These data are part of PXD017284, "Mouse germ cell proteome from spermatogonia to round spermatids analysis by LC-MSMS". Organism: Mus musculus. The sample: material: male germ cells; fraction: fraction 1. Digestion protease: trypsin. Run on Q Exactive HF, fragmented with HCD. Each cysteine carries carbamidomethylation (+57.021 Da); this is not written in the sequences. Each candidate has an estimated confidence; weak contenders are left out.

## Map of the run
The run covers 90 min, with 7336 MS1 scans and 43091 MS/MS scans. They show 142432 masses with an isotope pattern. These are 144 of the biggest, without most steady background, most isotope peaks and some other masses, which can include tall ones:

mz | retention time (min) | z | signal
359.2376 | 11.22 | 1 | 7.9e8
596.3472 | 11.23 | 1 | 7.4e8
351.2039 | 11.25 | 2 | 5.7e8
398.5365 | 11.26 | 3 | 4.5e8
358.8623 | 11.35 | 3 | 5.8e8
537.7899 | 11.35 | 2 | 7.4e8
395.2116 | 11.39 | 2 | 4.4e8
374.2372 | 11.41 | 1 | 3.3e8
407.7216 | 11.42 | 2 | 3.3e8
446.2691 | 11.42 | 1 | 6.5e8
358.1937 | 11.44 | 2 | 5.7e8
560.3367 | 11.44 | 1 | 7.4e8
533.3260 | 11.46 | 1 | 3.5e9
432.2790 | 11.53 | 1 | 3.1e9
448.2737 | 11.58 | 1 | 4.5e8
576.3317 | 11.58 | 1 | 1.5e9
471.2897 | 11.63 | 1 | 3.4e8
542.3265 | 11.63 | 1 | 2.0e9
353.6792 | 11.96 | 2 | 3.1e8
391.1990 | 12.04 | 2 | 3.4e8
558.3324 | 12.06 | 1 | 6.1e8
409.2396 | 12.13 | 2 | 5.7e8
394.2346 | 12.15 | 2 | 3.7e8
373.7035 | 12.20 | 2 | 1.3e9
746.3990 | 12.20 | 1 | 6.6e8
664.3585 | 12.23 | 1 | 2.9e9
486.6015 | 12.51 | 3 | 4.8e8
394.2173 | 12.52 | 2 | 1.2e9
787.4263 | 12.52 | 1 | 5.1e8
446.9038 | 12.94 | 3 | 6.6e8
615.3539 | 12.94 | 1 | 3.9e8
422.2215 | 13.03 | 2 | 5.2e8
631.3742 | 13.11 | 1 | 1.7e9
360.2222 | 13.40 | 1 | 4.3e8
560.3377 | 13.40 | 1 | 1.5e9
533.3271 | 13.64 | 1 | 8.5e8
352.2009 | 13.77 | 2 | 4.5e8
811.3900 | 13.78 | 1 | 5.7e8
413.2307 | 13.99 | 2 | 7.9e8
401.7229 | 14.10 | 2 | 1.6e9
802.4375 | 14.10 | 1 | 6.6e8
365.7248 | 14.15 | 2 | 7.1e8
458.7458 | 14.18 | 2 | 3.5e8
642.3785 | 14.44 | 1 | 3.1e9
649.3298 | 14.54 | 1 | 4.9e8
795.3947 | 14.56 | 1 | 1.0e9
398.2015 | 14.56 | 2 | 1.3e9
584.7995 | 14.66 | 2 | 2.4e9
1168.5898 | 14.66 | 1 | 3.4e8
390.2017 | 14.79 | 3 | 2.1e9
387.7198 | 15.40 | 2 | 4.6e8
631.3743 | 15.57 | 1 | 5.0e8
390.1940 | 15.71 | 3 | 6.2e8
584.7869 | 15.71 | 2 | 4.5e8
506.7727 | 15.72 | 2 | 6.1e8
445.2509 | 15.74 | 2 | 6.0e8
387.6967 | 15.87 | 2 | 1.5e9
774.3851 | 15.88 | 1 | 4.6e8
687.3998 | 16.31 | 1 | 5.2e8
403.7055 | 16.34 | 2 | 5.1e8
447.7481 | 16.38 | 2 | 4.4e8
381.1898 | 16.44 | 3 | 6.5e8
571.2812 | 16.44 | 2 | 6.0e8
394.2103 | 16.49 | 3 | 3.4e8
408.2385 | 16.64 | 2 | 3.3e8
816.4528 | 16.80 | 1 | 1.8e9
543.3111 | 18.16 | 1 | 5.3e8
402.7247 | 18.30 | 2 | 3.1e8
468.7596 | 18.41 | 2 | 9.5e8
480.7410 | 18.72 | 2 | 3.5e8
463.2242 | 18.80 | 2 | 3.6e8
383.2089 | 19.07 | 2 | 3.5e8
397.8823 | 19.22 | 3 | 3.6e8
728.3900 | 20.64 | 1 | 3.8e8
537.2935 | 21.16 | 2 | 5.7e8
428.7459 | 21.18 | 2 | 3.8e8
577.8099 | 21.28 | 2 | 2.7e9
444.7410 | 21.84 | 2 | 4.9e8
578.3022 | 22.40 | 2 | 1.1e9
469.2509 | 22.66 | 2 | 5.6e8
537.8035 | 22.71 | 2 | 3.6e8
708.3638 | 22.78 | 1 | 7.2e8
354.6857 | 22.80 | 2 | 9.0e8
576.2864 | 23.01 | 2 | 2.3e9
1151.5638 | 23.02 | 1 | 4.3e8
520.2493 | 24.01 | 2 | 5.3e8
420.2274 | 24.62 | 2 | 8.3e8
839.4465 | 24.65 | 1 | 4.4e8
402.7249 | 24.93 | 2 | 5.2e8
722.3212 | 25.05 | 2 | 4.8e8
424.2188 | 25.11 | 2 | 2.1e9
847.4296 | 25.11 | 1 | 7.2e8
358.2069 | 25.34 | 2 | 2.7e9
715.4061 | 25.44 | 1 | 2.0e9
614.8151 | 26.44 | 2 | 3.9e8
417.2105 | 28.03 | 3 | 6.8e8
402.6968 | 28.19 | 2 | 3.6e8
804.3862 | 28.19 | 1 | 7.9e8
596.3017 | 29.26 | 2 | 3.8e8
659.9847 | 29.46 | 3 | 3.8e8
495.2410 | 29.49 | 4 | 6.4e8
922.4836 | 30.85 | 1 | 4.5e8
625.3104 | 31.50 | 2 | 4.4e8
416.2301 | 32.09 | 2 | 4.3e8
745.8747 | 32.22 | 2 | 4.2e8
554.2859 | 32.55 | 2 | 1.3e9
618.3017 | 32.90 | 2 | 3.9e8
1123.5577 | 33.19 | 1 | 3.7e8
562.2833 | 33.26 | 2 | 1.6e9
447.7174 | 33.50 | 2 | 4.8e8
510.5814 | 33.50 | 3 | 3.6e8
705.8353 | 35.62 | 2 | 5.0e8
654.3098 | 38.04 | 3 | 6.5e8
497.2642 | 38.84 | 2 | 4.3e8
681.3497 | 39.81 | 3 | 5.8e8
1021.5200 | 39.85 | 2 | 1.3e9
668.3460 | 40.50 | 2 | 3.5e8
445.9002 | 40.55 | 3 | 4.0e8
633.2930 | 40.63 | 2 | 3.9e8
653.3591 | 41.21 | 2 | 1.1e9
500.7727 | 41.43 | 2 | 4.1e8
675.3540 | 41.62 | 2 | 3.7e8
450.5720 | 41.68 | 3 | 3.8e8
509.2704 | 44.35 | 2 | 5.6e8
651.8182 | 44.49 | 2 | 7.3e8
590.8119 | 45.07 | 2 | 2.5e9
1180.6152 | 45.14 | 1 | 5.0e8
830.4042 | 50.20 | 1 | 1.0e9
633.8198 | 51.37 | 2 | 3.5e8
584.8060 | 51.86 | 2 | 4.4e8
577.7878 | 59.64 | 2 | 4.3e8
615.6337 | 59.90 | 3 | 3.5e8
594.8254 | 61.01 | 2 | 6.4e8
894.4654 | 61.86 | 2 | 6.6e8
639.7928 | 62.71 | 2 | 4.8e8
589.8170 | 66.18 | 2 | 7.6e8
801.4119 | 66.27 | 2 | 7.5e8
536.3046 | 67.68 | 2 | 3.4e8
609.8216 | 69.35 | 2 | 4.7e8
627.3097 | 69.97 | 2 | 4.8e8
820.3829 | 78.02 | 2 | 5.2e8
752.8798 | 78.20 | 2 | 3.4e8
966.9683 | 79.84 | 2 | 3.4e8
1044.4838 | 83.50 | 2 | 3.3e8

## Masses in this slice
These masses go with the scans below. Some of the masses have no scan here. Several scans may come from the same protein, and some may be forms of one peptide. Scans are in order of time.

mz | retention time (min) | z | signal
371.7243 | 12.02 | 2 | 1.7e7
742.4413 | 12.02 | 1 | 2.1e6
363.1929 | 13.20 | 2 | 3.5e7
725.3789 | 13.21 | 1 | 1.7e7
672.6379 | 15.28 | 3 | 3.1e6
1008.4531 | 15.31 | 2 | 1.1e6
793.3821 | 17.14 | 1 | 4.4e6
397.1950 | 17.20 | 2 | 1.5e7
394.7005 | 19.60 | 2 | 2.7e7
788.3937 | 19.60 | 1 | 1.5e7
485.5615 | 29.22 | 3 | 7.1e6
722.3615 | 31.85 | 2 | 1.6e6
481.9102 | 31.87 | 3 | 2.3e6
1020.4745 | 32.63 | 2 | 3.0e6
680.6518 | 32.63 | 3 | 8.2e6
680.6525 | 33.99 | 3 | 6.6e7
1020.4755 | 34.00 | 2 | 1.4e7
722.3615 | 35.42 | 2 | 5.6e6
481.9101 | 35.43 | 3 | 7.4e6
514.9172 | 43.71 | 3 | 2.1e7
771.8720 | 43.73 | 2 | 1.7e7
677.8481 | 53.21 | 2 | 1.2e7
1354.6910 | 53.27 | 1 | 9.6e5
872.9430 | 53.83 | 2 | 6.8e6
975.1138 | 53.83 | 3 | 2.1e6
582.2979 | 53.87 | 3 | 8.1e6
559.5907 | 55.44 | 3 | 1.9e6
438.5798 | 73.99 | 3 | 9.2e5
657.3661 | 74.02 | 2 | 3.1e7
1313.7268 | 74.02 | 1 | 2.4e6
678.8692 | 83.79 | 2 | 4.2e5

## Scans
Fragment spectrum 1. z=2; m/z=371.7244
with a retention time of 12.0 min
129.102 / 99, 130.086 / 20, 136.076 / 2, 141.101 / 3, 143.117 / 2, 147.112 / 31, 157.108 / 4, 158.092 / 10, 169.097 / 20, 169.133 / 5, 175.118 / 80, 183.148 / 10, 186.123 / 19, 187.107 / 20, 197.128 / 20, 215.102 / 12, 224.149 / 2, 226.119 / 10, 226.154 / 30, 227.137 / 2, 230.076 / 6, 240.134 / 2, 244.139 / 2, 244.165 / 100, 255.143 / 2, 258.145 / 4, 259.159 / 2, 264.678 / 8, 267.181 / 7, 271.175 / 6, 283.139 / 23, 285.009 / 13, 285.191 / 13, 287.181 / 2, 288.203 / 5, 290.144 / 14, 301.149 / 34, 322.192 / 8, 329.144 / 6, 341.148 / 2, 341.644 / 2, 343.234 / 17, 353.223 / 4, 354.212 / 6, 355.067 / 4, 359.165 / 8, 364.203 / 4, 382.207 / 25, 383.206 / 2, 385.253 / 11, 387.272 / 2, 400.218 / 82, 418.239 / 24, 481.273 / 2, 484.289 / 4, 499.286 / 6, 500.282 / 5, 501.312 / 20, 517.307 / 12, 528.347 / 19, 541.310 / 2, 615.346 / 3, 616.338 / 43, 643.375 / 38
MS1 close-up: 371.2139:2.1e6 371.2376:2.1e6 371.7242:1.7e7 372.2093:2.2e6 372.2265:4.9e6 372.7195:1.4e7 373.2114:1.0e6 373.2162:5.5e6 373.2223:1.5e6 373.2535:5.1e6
Possible identities: {"VDGKVPK": "confident, 99%"}
Protein: ATPase family gene 2 protein homolog A (Afg2a, Q3UMC0)
Matched peaks:
- 147.112: y1 +K
- 244.165: y2 +P
- 343.234: y3 +V
- 528.347: y5 +GK
- 264.678: y5^2+
- 643.375: y6 +D
- 322.192: y6^2+
- 215.102: b2 +VD
- 400.218: b4 +GK
- 499.286: b5 +V
- 129.102: y1-H2O
- 130.086: y1-NH3
- 226.154: y2-H2O
- 227.137: y2-NH3
- 382.207: b4-H2O
- 481.273: b5-H2O
- 187.107: a2
- 285.191: internal GKV
- 301.149: internal DGK

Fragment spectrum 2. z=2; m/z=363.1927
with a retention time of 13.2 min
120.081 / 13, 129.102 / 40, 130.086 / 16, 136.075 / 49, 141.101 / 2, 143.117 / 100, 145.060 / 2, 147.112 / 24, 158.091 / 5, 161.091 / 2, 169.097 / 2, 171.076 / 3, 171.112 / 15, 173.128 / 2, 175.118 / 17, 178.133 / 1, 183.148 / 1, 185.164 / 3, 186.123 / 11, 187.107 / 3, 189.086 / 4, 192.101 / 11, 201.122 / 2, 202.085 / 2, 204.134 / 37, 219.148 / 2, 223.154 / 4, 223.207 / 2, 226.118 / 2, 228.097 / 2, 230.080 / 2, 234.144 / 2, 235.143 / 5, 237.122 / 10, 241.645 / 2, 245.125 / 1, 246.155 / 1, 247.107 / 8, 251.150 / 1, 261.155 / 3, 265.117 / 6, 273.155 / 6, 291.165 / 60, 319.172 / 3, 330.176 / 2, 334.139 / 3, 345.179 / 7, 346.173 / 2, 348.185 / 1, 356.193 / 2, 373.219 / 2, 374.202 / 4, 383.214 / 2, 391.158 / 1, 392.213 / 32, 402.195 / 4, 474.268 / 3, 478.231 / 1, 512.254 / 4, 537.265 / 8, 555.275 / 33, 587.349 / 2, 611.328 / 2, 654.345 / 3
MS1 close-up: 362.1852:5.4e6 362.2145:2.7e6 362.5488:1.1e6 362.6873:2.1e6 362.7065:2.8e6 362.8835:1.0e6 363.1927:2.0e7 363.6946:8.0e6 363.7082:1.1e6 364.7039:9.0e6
Possible identities: {"AVYTSGK": "confident, 99%"}
Protein: DNA replication licensing factor MCM6 (Mcm6, P97311)
Matched peaks:
- 147.112: y1 +K
- 204.134: y2 +G
- 291.165: y3 +S
- 392.213: y4 +T
- 555.275: y5 +Y
- 654.345: y6 +V
- 171.112: b2 +AV
- 129.102: y1-H2O
- 130.086: y1-NH3
- 186.123: y2-H2O
- 187.107: y2-NH3
- 273.155: y3-H2O
- 374.202: y4-H2O
- 537.265: y5-H2O
- 143.117: a2
- 145.060: internal SG
- 161.091: internal TS-CO
- 171.076: internal TS-H2O
- 189.086: internal TS
- 237.122: internal YT-CO
- 247.107: internal YT-H2O
- 265.117: internal YT
- 136.075: immonium Y

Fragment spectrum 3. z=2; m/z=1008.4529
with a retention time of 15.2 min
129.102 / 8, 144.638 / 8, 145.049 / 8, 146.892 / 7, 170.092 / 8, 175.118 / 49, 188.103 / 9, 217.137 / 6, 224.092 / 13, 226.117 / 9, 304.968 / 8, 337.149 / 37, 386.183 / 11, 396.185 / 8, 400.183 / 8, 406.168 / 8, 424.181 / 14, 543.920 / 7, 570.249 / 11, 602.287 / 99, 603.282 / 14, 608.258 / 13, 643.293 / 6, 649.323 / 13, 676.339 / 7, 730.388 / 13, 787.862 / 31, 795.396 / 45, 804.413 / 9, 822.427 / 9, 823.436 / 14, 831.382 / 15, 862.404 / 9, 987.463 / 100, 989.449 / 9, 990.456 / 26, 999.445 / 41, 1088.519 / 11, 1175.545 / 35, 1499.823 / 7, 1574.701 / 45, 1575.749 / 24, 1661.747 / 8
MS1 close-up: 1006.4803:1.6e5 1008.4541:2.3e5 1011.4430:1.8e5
Possible identities: {"EPQSPSSQSTPCKPTNDR": "probable, 90%"}
Protein: ATPase family gene 2 protein homolog A (Afg2a, Q3UMC0)
Matched peaks:
- 175.118: y1 +R
- 602.287: y5
- 730.388: y6 +K
- 987.463: y8 +PC
- 1088.519: y9 +T
- 1175.545: y10 +S
- 787.862: y14^2+
- 1661.747: y15 +S
- 831.382: y15^2+
- 643.293: y11-H2O^2+
- 337.149: b3-H2O
- 424.181: b4-H2O
- 999.445: precursor-H2O^2+
- 226.117: internal PQ
- 386.183: internal PCK
- 400.183: internal QSPS

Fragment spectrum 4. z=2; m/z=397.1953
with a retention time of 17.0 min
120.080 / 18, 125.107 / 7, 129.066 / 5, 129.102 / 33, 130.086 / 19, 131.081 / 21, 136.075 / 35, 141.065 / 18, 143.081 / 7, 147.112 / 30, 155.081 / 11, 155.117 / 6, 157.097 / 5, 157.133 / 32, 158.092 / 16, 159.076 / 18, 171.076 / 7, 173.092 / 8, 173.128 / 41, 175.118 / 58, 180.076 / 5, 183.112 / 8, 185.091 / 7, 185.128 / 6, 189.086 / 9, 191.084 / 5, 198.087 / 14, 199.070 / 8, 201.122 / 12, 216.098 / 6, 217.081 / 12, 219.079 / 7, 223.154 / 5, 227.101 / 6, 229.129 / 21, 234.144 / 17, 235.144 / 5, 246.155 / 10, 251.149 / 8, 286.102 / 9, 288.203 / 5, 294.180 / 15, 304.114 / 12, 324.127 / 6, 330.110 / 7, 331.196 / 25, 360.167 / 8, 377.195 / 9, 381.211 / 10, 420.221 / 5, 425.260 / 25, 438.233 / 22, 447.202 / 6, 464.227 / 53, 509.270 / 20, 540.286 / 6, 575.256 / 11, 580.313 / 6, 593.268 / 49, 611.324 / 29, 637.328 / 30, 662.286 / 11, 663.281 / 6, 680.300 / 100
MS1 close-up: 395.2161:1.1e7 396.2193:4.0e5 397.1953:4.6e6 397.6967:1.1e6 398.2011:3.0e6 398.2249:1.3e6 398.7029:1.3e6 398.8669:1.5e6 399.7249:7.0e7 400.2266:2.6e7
Possible identities: {"LSESMAR": "confident, 99%"}
Protein: DNA replication licensing factor MCM6 (Mcm6, P97311)
Matched peaks:
- 175.118: y1 +R
- 246.155: y2 +A
- 377.195: y3 +M
- 464.227: y4 +S
- 593.268: y5 +E
- 680.300: y6 +S
- 201.122: b2 +LS
- 158.092: y1-NH3
- 229.129: y2-NH3
- 360.167: y3-NH3
- 447.202: y4-NH3
- 575.256: y5-H2O
- 662.286: y6-H2O
- 183.112: b2-H2O
- 173.128: a2
- 286.102: internal SES-H2O
- 304.114: internal SES

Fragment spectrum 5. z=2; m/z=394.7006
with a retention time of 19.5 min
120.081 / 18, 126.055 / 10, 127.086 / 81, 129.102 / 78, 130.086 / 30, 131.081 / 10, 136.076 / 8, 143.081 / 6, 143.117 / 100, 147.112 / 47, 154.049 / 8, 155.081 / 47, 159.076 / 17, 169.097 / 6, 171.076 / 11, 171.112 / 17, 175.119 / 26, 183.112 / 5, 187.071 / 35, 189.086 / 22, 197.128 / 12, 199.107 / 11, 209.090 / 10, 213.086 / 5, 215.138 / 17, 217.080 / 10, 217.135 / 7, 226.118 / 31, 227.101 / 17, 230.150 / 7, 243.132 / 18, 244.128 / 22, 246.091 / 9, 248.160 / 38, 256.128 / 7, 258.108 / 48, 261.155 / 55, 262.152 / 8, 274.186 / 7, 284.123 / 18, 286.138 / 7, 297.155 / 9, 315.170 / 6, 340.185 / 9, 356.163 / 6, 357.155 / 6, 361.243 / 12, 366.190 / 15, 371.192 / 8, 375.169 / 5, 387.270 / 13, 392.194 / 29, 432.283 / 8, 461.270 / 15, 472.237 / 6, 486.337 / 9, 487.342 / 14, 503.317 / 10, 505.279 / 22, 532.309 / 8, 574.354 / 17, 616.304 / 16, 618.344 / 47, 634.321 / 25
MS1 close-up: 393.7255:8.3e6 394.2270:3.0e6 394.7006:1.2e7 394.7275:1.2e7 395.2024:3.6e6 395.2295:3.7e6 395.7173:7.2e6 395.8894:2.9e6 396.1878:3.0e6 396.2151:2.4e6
Possible identities: {"GPELMNK": "confident, 99%"}
Protein: ATPase family gene 2 protein homolog A (Afg2a, Q3UMC0)
Matched peaks:
- 147.112: y1 +K
- 261.155: y2 +N
- 392.194: y3 +M
- 505.279: y4 +L
- 634.321: y5 +E
- 366.190: y6^2+ +P
- 155.081: b2 +GP
- 284.123: b3 +E
- 129.102: y1-H2O
- 130.086: y1-NH3
- 244.128: y2-NH3
- 375.169: y3-NH3
- 616.304: y5-H2O
- 127.086: a2
- 256.128: a3
- 340.185: internal PEL

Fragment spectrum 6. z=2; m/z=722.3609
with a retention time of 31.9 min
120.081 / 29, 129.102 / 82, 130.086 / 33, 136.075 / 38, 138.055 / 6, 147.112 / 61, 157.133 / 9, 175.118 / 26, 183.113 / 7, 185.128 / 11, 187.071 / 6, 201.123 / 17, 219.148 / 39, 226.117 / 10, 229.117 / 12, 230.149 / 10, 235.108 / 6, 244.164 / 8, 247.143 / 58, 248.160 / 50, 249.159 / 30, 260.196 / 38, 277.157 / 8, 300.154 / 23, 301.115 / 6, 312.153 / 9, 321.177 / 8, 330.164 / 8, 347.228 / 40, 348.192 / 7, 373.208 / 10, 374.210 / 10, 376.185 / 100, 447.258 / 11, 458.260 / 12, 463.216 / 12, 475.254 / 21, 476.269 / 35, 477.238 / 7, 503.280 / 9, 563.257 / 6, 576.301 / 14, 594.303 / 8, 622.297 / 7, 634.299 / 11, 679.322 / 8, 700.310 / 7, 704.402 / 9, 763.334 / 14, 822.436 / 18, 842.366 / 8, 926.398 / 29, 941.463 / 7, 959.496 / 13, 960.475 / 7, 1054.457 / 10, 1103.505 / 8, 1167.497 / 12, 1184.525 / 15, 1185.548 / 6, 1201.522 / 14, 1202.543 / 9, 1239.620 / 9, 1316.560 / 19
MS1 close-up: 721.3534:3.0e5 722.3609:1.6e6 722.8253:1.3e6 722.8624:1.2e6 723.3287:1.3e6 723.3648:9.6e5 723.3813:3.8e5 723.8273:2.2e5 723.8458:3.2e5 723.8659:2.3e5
Possible identities: {"LAN[+0.9840]NAHGYVGADLK": "probable, 95%"}
Protein: ATPase family gene 2 protein homolog A (Afg2a, Q3UMC0)
Matched peaks:
- 147.112: y1 +K
- 260.196: y2 +L
- 503.280: y5 +GAD
- 822.436: y8 +GYV
- 959.496: y9 +H
- 185.128: b2 +LA
- 300.154: b3 +N[+0.9840]
- 622.297: b6 +NAH
- 679.322: b7 +G
- 842.366: b8 +Y
- 941.463: b9 +V
- 1184.525: b12 +GAD
- 129.102: y1-H2O
- 130.086: y1-NH3
- 374.210: y7-H2O^2+
- 1167.497: b12-NH3
- 157.133: a2
- 301.115: internal AN[+0.9840]N
- 136.075: immonium Y

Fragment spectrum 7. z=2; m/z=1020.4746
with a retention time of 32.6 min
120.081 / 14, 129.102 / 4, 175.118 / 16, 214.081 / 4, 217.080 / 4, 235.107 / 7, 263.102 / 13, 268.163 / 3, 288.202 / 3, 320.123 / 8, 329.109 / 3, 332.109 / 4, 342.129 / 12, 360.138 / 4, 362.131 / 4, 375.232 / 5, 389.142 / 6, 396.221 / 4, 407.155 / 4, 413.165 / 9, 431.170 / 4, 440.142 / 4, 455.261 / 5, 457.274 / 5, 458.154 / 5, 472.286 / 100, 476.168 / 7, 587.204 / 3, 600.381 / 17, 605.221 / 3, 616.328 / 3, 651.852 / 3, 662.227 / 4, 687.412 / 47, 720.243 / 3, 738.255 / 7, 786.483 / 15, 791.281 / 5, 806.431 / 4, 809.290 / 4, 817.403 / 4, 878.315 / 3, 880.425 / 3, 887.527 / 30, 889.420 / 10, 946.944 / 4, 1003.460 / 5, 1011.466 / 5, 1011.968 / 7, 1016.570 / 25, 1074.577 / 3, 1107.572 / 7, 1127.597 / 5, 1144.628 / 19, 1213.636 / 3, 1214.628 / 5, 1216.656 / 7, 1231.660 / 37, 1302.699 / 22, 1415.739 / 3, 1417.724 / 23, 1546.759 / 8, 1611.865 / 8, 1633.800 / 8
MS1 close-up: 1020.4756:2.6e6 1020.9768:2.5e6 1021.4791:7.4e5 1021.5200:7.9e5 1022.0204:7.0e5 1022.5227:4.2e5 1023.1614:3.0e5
Possible identities: {"FN[+0.9840]GSSEDASQETVSKPSLR": "confident, 99%"}
Protein: DNA replication licensing factor MCM6 (Mcm6, P97311)
Matched peaks:
- 175.118: y1 +R
- 288.202: y2 +L
- 375.232: y3 +S
- 472.286: y4 +P
- 600.381: y5 +K
- 687.412: y6 +S
- 786.483: y7 +V
- 887.527: y8 +T
- 1016.570: y9 +E
- 1144.628: y10 +Q
- 1231.660: y11 +S
- 616.328: y11^2+
- 1302.699: y12 +A
- 651.852: y12^2+
- 1417.724: y13 +D
- 1546.759: y14 +E
- 1633.800: y15 +S
- 817.403: y15^2+
- 889.420: y17^2+ +GS
- 946.944: y18^2+ +N[+0.9840]
- 263.102: b2 +FN[+0.9840]
- 320.123: b3 +G
- 407.155: b4 +S
- 738.255: b7 +SED
- 809.290: b8 +A
- 455.261: y4-NH3
- 1127.597: y10-NH3
- 1214.628: y11-NH3
- 880.425: y17-H2O^2+
- 389.142: b4-H2O
- 605.221: b6-H2O
- 720.243: b7-H2O
- 791.281: b8-H2O
- 878.315: b9-H2O
- 235.107: a2
- 1011.466: precursor-H2O^2+
- 1011.968: precursor-NH3^2+
- 217.080: internal SE
- 332.109: internal SED
- 120.081: immonium F

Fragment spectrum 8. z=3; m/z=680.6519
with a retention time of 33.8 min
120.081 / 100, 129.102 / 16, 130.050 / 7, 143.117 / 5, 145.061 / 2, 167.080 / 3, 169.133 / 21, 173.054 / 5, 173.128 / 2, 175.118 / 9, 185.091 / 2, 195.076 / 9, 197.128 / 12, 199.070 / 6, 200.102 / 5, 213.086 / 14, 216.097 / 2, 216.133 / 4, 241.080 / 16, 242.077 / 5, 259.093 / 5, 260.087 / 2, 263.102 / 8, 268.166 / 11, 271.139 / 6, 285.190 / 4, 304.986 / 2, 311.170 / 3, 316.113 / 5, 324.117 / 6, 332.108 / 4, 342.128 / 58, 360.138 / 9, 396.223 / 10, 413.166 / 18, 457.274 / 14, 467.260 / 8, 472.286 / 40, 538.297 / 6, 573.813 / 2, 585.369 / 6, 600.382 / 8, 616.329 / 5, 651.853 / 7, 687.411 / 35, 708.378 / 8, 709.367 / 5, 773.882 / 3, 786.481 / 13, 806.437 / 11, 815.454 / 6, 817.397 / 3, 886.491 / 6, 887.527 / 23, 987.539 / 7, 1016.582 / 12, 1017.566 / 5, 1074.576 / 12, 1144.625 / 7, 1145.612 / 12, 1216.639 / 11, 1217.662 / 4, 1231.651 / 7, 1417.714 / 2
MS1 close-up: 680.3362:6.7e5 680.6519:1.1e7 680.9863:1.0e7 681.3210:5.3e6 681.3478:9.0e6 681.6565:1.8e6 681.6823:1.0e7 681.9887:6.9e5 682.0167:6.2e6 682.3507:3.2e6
Same neutral mass as scan 7, at another charge. The peaks in common include that scan's y8, y9, y10, y11, y11^2+, y12^2+, y13 and y15^2+.
Possible identities: {"FN[+0.9840]GSSEDASQETVSKPSLR": "confident, 98%"}
Protein: DNA replication licensing factor MCM6 (Mcm6, P97311)
Matched peaks:
- 175.118: y1 +R
- 472.286: y4 +PSL
- 600.382: y5 +K
- 687.411: y6 +S
- 786.481: y7 +V
- 887.527: y8 +T
- 1016.582: y9 +E
- 1144.625: y10 +Q
- 1231.651: y11 +S
- 616.329: y11^2+
- 651.853: y12^2+ +A
- 1417.714: y13 +D
- 709.367: y13^2+
- 773.882: y14^2+ +E
- 817.397: y15^2+ +S
- 263.102: b2 +FN[+0.9840]
- 145.061: internal GS
- 167.080: internal PS-H2O
- 173.054: internal N[+0.9840]G
- 185.091: internal PS
- 216.097: internal SQ
- 216.133: internal SK
- 242.077: internal N[+0.9840]GS-H2O
- 260.087: internal N[+0.9840]GS
- 316.113: internal EDA
- 332.108: internal SED
- 120.081: immonium F

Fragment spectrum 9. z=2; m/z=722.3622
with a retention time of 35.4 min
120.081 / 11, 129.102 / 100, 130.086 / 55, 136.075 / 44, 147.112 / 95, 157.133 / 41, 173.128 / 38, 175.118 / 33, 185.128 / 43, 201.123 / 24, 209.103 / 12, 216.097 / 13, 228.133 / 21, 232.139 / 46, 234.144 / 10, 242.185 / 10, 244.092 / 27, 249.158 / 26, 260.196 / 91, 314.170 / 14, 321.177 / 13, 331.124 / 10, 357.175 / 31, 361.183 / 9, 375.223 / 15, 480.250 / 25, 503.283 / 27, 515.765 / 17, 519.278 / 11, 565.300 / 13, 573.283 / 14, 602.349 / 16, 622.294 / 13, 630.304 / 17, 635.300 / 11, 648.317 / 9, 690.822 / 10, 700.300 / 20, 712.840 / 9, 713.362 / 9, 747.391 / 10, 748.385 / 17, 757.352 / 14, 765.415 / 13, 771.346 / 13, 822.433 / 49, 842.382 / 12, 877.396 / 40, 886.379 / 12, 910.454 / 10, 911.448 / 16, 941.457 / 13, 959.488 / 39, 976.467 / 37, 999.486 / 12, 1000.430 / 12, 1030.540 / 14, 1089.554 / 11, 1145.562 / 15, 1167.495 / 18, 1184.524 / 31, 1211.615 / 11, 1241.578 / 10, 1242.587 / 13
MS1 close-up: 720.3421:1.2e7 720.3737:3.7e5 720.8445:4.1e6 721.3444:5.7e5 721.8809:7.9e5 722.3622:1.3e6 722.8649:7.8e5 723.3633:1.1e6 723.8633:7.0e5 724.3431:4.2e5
The same precursor as scan 6, but 3 min later. A modification may sit on another residue here, which would move the fragments between the two sites. The peaks in common include scan 6's b8, b9, b12, y1, y2, y5, y8 and y9.
Possible identities: {"LANN[+0.9840]AHGYVGADLK": "confident, 98%"}
Protein: ATPase family gene 2 protein homolog A (Afg2a, Q3UMC0)
Matched peaks:
- 147.112: y1 +K
- 260.196: y2 +L
- 375.223: y3 +D
- 503.283: y5 +GA
- 602.349: y6 +V
- 765.415: y7 +Y
- 822.433: y8 +G
- 959.488: y9 +H
- 480.250: y9^2+
- 1030.540: y10 +A
- 515.765: y10^2+
- 1145.562: y11 +N[+0.9840]
- 573.283: y11^2+
- 630.304: y12^2+ +N
- 185.128: b2 +LA
- 622.294: b6
- 842.382: b8 +GY
- 941.457: b9 +V
- 1184.524: b12 +GAD
- 129.102: y1-H2O
- 130.086: y1-NH3
- 242.185: y2-H2O
- 747.391: y7-H2O
- 748.385: y7-NH3
- 1241.578: y12-H2O
- 1242.587: y12-NH3
- 1167.495: b12-NH3
- 157.133: a2
- 713.362: precursor-H2O^2+
- 209.103: internal AH
- 228.133: internal VGA
- 244.092: internal GAD
- 357.175: internal GADL
- 136.075: immonium Y

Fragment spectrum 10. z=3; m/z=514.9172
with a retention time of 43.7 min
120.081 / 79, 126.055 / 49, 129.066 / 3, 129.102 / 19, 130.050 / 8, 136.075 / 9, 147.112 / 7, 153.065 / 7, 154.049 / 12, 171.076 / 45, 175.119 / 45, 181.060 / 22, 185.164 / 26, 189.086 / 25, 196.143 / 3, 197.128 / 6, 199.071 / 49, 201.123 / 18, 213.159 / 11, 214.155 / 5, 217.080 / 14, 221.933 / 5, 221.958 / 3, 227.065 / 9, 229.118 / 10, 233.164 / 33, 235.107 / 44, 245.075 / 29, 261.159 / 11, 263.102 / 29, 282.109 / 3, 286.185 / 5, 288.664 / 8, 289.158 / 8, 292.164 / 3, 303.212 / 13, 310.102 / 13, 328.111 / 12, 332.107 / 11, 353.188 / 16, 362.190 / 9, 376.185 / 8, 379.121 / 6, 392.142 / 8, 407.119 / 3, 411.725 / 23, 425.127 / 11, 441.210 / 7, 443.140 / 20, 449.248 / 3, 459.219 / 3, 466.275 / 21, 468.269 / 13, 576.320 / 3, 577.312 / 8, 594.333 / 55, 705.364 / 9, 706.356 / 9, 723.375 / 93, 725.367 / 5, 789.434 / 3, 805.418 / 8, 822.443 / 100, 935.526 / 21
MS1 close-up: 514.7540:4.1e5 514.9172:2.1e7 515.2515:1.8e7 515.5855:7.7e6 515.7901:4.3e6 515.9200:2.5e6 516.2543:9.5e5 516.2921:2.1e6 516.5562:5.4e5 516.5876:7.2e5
Possible identities: {"ESEDFIVEQYKR": "confident, 99%"}
Protein: DNA replication licensing factor MCM6 (Mcm6, P97311)
Matched peaks:
- 175.119: y1 +R
- 303.212: y2 +K
- 466.275: y3 +Y
- 594.333: y4 +Q
- 723.375: y5 +E
- 362.190: y5^2+
- 822.443: y6 +V
- 411.725: y6^2+
- 935.526: y7 +I
- 468.269: y7^2+
- 217.080: b2 +ES
- 286.185: y2-NH3
- 449.248: y3-NH3
- 576.320: y4-H2O
- 577.312: y4-NH3
- 289.158: y4-NH3^2+
- 705.364: y5-H2O
- 353.188: y5-H2O^2+
- 805.418: y6-NH3
- 199.071: b2-H2O
- 328.111: b3-H2O
- 443.140: b4-H2O
- 189.086: a2
- 185.164: internal IV-CO
- 201.123: internal VE-CO
- 213.159: internal IV
- 227.065: internal ED-H2O
- 229.118: internal VE
- 233.164: internal FI-CO
- 235.107: internal DF-CO
- 245.075: internal ED
- 261.159: internal FI
- 263.102: internal DF
- 292.164: internal YK
- 332.107: internal SED
- 376.185: internal DFI
- 392.142: internal EDF
- 120.081: immonium F
- 136.075: immonium Y

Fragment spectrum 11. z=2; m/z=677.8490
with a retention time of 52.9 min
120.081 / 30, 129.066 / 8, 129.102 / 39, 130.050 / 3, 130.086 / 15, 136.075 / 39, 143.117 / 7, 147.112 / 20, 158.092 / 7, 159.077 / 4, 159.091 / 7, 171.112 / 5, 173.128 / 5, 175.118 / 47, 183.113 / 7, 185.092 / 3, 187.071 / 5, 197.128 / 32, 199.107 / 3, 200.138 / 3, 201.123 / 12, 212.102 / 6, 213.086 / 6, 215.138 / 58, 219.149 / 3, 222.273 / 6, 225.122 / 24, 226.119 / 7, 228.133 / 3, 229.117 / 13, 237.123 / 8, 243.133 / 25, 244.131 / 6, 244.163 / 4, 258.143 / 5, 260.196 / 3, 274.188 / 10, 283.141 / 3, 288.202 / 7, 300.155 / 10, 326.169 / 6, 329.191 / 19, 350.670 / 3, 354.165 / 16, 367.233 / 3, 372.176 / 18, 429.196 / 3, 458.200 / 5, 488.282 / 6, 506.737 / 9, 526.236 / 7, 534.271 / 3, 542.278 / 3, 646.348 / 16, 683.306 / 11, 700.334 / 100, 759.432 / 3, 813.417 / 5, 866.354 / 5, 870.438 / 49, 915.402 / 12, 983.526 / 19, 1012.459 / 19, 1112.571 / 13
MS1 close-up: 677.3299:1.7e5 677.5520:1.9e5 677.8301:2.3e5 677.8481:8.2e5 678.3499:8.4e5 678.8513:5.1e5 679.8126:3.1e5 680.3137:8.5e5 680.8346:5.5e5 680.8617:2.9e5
Possible identities: {"EIEIGIPNAQDR": "confident, 99%"}
Protein: ATPase family gene 2 protein homolog A (Afg2a, Q3UMC0)
Matched peaks:
- 175.118: y1 +R
- 700.334: y6
- 350.670: y6^2+
- 813.417: y7 +I
- 870.438: y8 +G
- 983.526: y9 +I
- 1112.571: y10 +E
- 243.133: b2 +EI
- 372.176: b3 +E
- 542.278: b5 +IG
- 158.092: y1-NH3
- 683.306: y6-NH3
- 225.122: b2-H2O
- 354.165: b3-H2O
- 215.138: a2
- 143.117: internal IG-CO
- 171.112: internal IG
- 212.102: internal PN
- 283.141: internal PNA
- 300.155: internal EIG

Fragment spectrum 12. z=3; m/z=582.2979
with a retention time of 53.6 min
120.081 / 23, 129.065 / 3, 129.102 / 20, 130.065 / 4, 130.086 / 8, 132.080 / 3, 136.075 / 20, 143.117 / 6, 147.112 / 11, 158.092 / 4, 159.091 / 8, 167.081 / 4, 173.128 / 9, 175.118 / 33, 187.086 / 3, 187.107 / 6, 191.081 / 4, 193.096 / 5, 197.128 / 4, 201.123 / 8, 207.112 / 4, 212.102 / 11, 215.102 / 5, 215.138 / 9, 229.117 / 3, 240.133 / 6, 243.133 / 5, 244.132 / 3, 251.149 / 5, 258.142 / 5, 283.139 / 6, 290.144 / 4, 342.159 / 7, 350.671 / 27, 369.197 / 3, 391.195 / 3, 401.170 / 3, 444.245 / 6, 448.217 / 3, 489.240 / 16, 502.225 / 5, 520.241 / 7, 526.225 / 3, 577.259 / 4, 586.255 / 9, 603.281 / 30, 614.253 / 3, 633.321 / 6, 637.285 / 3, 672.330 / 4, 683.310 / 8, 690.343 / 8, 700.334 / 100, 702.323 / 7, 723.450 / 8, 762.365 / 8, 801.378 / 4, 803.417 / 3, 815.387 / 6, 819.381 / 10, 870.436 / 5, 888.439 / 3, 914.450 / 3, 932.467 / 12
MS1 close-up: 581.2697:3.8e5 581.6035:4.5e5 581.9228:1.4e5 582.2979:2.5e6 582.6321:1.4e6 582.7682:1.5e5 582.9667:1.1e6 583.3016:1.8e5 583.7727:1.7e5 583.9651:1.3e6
Against scan 11, this peptide measures about 390.19 Da heavier. Shared peaks include that scan's y1, y6, y6^2+ and y8. Shifted by that mass: that scan's b2 to 633.321 (b5 here), b3 to 762.365 (b6 here), b5 to 932.467 (b8 here).
Possible identities: {"FDKEIEIGIPNAQDR": "confident, 99%"}
Protein: ATPase family gene 2 protein homolog A (Afg2a, Q3UMC0)
Matched peaks:
- 175.118: y1 +R
- 290.144: y2 +D
- 489.240: y4 +AQ
- 603.281: y5 +N
- 700.334: y6 +P
- 350.671: y6^2+
- 870.436: y8 +GI
- 391.195: b3 +FDK
- 520.241: b4 +E
- 633.321: b5 +I
- 762.365: b6 +E
- 932.467: b8 +IG
- 158.092: y1-NH3
- 586.255: y5-NH3
- 683.310: y6-NH3
- 342.159: y6-NH3^2+
- 502.225: b4-H2O
- 914.450: b8-H2O
- 212.102: internal PN
- 215.138: internal EI-CO
- 240.133: internal KE-H2O
- 243.133: internal EI
- 258.142: internal KE
- 283.139: internal PNA
- 526.225: internal PNAQD
- 120.081: immonium F

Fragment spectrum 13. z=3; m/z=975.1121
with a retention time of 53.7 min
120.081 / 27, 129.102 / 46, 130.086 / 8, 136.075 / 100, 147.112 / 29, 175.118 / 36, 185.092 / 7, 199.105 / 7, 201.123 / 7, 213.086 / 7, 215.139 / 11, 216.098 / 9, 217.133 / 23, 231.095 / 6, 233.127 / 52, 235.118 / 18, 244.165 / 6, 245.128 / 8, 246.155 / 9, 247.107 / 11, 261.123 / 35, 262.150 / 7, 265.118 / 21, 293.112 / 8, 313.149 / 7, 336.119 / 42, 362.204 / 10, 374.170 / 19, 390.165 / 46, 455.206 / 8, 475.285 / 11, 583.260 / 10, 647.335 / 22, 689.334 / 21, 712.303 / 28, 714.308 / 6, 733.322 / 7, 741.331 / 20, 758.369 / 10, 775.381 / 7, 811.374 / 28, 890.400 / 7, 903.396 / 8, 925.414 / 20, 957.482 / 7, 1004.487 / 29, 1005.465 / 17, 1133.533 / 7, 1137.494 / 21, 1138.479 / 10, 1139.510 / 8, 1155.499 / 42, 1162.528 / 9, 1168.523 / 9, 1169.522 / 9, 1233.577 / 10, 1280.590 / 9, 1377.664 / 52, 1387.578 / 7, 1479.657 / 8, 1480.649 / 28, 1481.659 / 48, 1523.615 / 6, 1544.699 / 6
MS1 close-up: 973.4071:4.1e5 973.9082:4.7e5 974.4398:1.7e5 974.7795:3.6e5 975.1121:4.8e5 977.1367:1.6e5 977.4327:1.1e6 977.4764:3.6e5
Possible identities: {"SMVHQEVNTEPYEPFETQQGDLSQK with an M+2 precursor": "confident, 99%"}
Protein: E3 ubiquitin-protein ligase TTC3 (Ttc3, O88196)
Matched peaks:
- 147.112: y1 +K
- 362.204: y3 +SQ
- 475.285: y4 +L
- 647.335: y6 +GD
- 775.381: y7 +Q
- 1004.487: y9 +TQ
- 1133.533: y10 +E
- 1280.590: y11 +F
- 1377.664: y12 +P
- 689.334: y12^2+
- 455.206: b4
- 583.260: b5 +Q
- 712.303: b6 +E
- 811.374: b7 +V
- 925.414: b8 +N
- 1155.499: b10 +TE
- 129.102: y1-H2O
- 130.086: y1-NH3
- 758.369: y7-NH3
- 1137.494: b10-H2O
- 1138.479: b10-NH3
- 201.123: internal LS
- 213.086: internal TE-H2O
- 216.098: internal NT
- 217.133: internal PF-CO
- 231.095: internal TE
- 233.127: internal PY-CO
- 245.128: internal PF
- 261.123: internal PY
- 265.118: internal YE-CO
- 293.112: internal YE
- 374.170: internal EPF
- 390.165: internal EPY
- 120.081: immonium F
- 136.075: immonium Y

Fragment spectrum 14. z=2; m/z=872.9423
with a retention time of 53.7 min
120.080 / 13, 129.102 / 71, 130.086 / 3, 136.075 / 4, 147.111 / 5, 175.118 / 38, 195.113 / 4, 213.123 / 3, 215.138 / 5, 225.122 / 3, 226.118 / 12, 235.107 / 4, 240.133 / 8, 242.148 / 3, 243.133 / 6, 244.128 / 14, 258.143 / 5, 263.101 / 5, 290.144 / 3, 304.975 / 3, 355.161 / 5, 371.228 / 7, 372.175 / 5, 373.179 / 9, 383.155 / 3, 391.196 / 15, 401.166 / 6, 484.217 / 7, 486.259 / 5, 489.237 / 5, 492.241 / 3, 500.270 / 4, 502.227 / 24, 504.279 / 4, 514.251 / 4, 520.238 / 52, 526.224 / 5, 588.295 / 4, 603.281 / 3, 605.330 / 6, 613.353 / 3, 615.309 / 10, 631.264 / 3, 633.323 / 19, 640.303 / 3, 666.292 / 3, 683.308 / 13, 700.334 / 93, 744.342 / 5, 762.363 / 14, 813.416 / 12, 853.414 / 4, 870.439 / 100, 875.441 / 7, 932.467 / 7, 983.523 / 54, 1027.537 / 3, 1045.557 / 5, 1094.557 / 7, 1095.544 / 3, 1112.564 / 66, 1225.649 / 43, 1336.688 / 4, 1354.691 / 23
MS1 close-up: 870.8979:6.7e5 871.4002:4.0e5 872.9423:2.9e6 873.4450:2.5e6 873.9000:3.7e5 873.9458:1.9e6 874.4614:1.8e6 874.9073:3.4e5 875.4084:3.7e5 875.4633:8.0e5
Same neutral mass as scan 12, in a different charge state and at about the same time. Shared peaks include that scan's b6, b8, y1, y2, y4, y5, y6 and y8.
Possible identities: {"FDKEIEIGIPNAQDR": "confident, 99%"}
Protein: ATPase family gene 2 protein homolog A (Afg2a, Q3UMC0)
Matched peaks:
- 175.118: y1 +R
- 290.144: y2 +D
- 489.237: y4 +AQ
- 603.281: y5 +N
- 700.334: y6 +P
- 813.416: y7 +I
- 870.439: y8 +G
- 983.523: y9 +I
- 1112.564: y10 +E
- 1225.649: y11 +I
- 1354.691: y12 +E
- 263.101: b2 +FD
- 391.196: b3 +K
- 520.238: b4 +E
- 633.323: b5 +I
- 762.363: b6 +E
- 875.441: b7 +I
- 932.467: b8 +G
- 1045.557: b9 +I
- 683.308: y6-NH3
- 853.414: y8-NH3
- 1094.557: y10-H2O
- 1095.544: y10-NH3
- 1336.688: y12-H2O
- 502.227: b4-H2O
- 615.309: b5-H2O
- 1027.537: b9-H2O
- 235.107: a2
- 492.241: a4
- 605.330: a5
- 215.138: internal EI-CO
- 225.122: internal EI-H2O
- 240.133: internal KE-H2O
- 243.133: internal EI
- 244.128: internal DK
- 258.143: internal KE
- 371.228: internal KEI
- 372.175: internal EIE
- 500.270: internal KEIE
- 526.224: internal PNAQD
- 120.080: immonium F

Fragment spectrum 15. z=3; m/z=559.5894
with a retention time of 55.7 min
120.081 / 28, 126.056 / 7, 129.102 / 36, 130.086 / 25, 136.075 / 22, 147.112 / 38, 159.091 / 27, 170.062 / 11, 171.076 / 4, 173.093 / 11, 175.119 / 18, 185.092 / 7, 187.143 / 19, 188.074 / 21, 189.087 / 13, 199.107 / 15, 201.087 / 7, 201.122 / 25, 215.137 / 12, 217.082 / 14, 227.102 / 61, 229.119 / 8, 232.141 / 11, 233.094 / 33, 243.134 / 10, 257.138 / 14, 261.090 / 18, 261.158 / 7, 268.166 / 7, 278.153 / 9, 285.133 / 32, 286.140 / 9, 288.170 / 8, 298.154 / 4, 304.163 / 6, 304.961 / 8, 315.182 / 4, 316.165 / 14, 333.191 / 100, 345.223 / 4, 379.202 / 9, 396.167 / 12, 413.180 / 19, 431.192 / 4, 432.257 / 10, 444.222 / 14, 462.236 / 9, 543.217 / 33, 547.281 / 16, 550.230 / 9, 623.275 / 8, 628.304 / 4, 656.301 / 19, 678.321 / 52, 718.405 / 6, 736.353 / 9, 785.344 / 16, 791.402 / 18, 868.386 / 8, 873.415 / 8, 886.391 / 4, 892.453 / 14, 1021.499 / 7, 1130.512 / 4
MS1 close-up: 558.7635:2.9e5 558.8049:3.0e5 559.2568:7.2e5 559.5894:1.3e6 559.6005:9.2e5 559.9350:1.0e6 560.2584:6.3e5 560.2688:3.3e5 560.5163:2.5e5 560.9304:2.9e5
Possible identities: {"MEATLEQHLEDTMK with an M+1 precursor": "confident, 99%"}
Protein: Ragulator complex protein LAMTOR5 (Lamtor5, Q9D1L9)
Matched peaks:
- 147.112: y1 +K
- 278.153: y2 +M
- 379.202: y3 +T
- 623.275: y5 +ED
- 736.353: y6 +L
- 873.415: y7 +H
- 1130.512: y9 +EQ
- 261.090: b2 +ME
- 129.102: y1-H2O
- 130.086: y1-NH3
- 785.344: b7-H2O
- 233.094: a2

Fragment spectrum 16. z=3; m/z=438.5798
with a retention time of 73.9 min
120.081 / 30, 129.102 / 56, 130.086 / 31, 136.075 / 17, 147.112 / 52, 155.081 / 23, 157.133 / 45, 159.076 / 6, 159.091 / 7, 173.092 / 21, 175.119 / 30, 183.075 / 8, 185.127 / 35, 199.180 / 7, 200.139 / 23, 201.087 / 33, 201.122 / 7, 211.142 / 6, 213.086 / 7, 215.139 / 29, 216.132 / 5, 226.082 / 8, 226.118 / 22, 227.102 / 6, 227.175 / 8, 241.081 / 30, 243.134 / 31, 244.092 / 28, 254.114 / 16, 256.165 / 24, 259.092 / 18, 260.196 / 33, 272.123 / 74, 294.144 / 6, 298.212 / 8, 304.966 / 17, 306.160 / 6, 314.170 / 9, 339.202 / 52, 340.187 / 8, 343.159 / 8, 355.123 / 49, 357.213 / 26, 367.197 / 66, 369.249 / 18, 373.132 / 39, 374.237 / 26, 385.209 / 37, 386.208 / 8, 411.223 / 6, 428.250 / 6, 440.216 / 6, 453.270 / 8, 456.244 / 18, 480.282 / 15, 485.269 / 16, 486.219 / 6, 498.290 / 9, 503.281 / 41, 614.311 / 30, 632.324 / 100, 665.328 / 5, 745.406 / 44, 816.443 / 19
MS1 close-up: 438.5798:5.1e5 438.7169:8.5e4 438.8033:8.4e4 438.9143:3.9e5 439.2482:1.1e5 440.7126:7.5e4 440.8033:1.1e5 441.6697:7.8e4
Possible identities: {"EAALLALEENIK": "confident, 99%"}
Protein: ATPase family gene 2 protein homolog A (Afg2a, Q3UMC0)
Matched peaks:
- 147.112: y1 +K
- 260.196: y2 +I
- 374.237: y3 +N
- 503.281: y4 +E
- 632.324: y5 +E
- 745.406: y6 +L
- 816.443: y7 +A
- 201.087: b2 +EA
- 272.123: b3 +A
- 385.209: b4 +L
- 498.290: b5 +L
- 129.102: y1-H2O
- 130.086: y1-NH3
- 357.213: y3-NH3
- 485.269: y4-H2O
- 614.311: y5-H2O
- 183.075: b2-H2O
- 254.114: b3-H2O
- 367.197: b4-H2O
- 480.282: b5-H2O
- 173.092: a2
- 157.133: internal AL-CO
- 185.127: internal AL
- 199.180: internal LL-CO
- 215.139: internal LE-CO
- 226.082: internal EN-H2O
- 227.175: internal LL
- 241.081: internal EE-H2O
- 243.134: internal LE
- 244.092: internal EN
- 256.165: internal AAL
- 259.092: internal EE
- 298.212: internal ALL
- 314.170: internal ALE
- 355.123: internal EEN-H2O
- 369.249: internal AALL
- 373.132: internal EEN
- 486.219: internal LEEN

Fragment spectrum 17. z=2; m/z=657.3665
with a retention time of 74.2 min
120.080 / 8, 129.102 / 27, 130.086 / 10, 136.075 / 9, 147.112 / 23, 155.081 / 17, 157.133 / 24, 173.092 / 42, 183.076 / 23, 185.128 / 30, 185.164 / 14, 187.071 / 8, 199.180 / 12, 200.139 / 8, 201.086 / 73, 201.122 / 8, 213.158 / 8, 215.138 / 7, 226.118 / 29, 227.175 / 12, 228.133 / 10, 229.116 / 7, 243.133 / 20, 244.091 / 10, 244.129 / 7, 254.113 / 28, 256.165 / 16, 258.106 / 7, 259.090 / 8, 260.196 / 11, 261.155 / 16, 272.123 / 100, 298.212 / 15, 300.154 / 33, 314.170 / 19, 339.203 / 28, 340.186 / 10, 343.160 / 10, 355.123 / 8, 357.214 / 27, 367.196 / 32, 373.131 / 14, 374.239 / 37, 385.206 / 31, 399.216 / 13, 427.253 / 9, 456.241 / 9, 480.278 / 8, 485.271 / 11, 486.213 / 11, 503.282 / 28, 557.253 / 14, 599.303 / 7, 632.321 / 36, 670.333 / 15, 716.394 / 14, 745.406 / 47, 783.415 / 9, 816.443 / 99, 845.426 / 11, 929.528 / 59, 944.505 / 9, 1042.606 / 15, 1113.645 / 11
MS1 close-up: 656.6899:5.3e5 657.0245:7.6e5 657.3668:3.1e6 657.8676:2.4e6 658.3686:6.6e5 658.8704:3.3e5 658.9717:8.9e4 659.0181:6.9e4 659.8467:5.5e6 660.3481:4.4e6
Same neutral mass as scan 16, in a different charge state and at about the same time. Recurring here: that scan's b4, y1, y2, y3, y4, y5, y6 and y7.
Possible identities: {"EAALLALEENIK": "confident, 99%"}
Protein: ATPase family gene 2 protein homolog A (Afg2a, Q3UMC0)
Matched peaks:
- 147.112: y1 +K
- 260.196: y2 +I
- 374.239: y3 +N
- 503.282: y4 +E
- 632.321: y5 +E
- 745.406: y6 +L
- 816.443: y7 +A
- 929.528: y8 +L
- 1042.606: y9 +L
- 1113.645: y10 +A
- 201.086: b2 +EA
- 272.123: b3 +A
- 385.206: b4 +L
- 129.102: y1-H2O
- 130.086: y1-NH3
- 357.214: y3-NH3
- 485.271: y4-H2O
- 183.076: b2-H2O
- 254.113: b3-H2O
- 367.196: b4-H2O
- 480.278: b5-H2O
- 173.092: a2
- 244.129: a3
- 157.133: internal AL-CO
- 185.128: internal AL
- 199.180: internal LL-CO
- 200.139: internal NI-CO
- 215.138: internal LE-CO
- 227.175: internal LL
- 228.133: internal NI
- 243.133: internal LE
- 244.091: internal EN
- 256.165: internal AAL
- 259.090: internal EE
- 298.212: internal ALL
- 314.170: internal ALE
- 355.123: internal EEN-H2O
- 373.131: internal EEN
- 427.253: internal LALE

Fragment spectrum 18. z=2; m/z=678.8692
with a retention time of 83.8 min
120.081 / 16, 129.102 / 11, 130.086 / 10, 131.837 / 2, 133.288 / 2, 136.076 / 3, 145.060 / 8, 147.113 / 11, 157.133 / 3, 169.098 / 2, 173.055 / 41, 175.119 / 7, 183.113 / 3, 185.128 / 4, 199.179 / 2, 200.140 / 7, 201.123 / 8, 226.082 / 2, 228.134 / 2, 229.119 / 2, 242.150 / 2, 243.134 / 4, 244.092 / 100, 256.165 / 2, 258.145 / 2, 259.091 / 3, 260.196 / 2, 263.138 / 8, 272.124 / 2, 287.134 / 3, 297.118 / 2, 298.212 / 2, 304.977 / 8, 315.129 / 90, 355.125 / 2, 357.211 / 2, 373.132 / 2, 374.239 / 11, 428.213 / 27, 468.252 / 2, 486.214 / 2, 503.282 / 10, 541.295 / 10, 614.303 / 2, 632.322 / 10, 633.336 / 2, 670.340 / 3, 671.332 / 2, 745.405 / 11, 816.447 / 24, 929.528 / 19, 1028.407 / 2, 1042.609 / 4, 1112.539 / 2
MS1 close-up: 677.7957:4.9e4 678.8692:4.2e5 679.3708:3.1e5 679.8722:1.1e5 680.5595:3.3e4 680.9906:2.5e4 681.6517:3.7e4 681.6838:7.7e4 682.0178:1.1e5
Relative to scan 17, this peptide measures about 43.01 Da heavier. The peaks in common include that scan's y2, y3, y4, y5, y6, y7, y8 and y9. Moved by the same mass: that scan's b2 to 244.092, b3 to 315.129, b4 to 428.213.
Possible identities: {"[+43.0058]-EAALLALEENIK": "probable, 90%"}
Protein: ATPase family gene 2 protein homolog A (Afg2a, Q3UMC0)
Matched peaks:
- 147.113: y1 +K
- 260.196: y2 +I
- 374.239: y3 +N
- 503.282: y4 +E
- 632.322: y5 +E
- 745.405: y6 +L
- 816.447: y7 +A
- 929.528: y8 +L
- 1042.609: y9 +L
- 173.055: b1 +[+43.0058]-E
- 244.092: b2 +A
- 315.129: b3 +A
- 428.213: b4 +L
- 541.295: b5 +L
- 129.102: y1-H2O
- 130.086: y1-NH3
- 357.211: y3-NH3
- 226.082: b2-H2O
- 297.118: b3-H2O
- 145.060: a1
- 287.134: a3
- 157.133: internal AL-CO
- 185.128: internal AL
- 200.140: internal NI-CO
- 228.134: internal NI
- 243.134: internal LE
- 256.165: internal AAL
- 259.091: internal EE
- 298.212: internal ALL
- 355.125: internal EEN-H2O
- 373.132: internal EEN
- 486.214: internal LEEN

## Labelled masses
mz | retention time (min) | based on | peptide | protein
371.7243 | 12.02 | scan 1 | VDGKVPK | Afg2a
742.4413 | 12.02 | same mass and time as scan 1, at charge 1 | VDGKVPK | Afg2a
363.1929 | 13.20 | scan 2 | AVYTSGK | Mcm6
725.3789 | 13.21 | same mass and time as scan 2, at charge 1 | AVYTSGK | Mcm6
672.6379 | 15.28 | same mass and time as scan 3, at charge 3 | EPQSPSSQSTPCKPTNDR | Afg2a
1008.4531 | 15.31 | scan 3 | EPQSPSSQSTPCKPTNDR | Afg2a
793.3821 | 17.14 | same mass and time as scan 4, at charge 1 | LSESMAR | Mcm6
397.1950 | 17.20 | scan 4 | LSESMAR | Mcm6
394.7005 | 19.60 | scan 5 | GPELMNK | Afg2a
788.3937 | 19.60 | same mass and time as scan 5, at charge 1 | GPELMNK | Afg2a
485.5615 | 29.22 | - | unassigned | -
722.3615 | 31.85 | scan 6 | LAN[+0.9840]NAHGYVGADLK | Afg2a
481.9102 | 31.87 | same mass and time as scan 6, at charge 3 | LAN[+0.9840]NAHGYVGADLK | Afg2a
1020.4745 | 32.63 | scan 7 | FN[+0.9840]GSSEDASQETVSKPSLR | Mcm6
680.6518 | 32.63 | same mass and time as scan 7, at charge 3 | FN[+0.9840]GSSEDASQETVSKPSLR | Mcm6
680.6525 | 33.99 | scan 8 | FN[+0.9840]GSSEDASQETVSKPSLR | Mcm6
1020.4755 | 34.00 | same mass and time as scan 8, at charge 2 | FN[+0.9840]GSSEDASQETVSKPSLR | Mcm6
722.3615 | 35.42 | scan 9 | LANN[+0.9840]AHGYVGADLK | Afg2a
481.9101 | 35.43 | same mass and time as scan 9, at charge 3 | LANN[+0.9840]AHGYVGADLK | Afg2a
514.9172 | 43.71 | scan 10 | ESEDFIVEQYKR | Mcm6
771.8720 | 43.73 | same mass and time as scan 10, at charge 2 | ESEDFIVEQYKR | Mcm6
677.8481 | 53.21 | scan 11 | EIEIGIPNAQDR | Afg2a
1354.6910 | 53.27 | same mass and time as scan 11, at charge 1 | EIEIGIPNAQDR | Afg2a
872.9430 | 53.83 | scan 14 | FDKEIEIGIPNAQDR | Afg2a
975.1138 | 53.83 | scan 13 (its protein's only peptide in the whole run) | SMVHQEVNTEPYEPFETQQGDLSQK with an M+2 precursor | Ttc3 (rests on one peptide)
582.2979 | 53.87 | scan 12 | FDKEIEIGIPNAQDR | Afg2a
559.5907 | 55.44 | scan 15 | MEATLEQHLEDTMK with an M+1 precursor | Lamtor5
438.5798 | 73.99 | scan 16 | EAALLALEENIK | Afg2a
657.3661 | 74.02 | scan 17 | EAALLALEENIK | Afg2a
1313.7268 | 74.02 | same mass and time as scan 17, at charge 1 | EAALLALEENIK | Afg2a
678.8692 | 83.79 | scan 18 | [+43.0058]-EAALLALEENIK | Afg2a

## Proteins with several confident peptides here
- Scans 1, 3, 5, 6, 9, 11, 12, 14, 16, 17 and 18: 7 peptides of ATPase family gene 2 protein homolog A (Afg2a, Q3UMC0). These scans cover residues 54-60, 241-258, 515-529, 552-565, 694-700 and 842-853 of its 893 residues.
- Scans 2, 4, 7, 8 and 10: 4 peptides of DNA replication licensing factor MCM6 (Mcm6, P97311). These scans cover residues 416-422, 589-600, 627-633 and 696-714 of its 821 residues.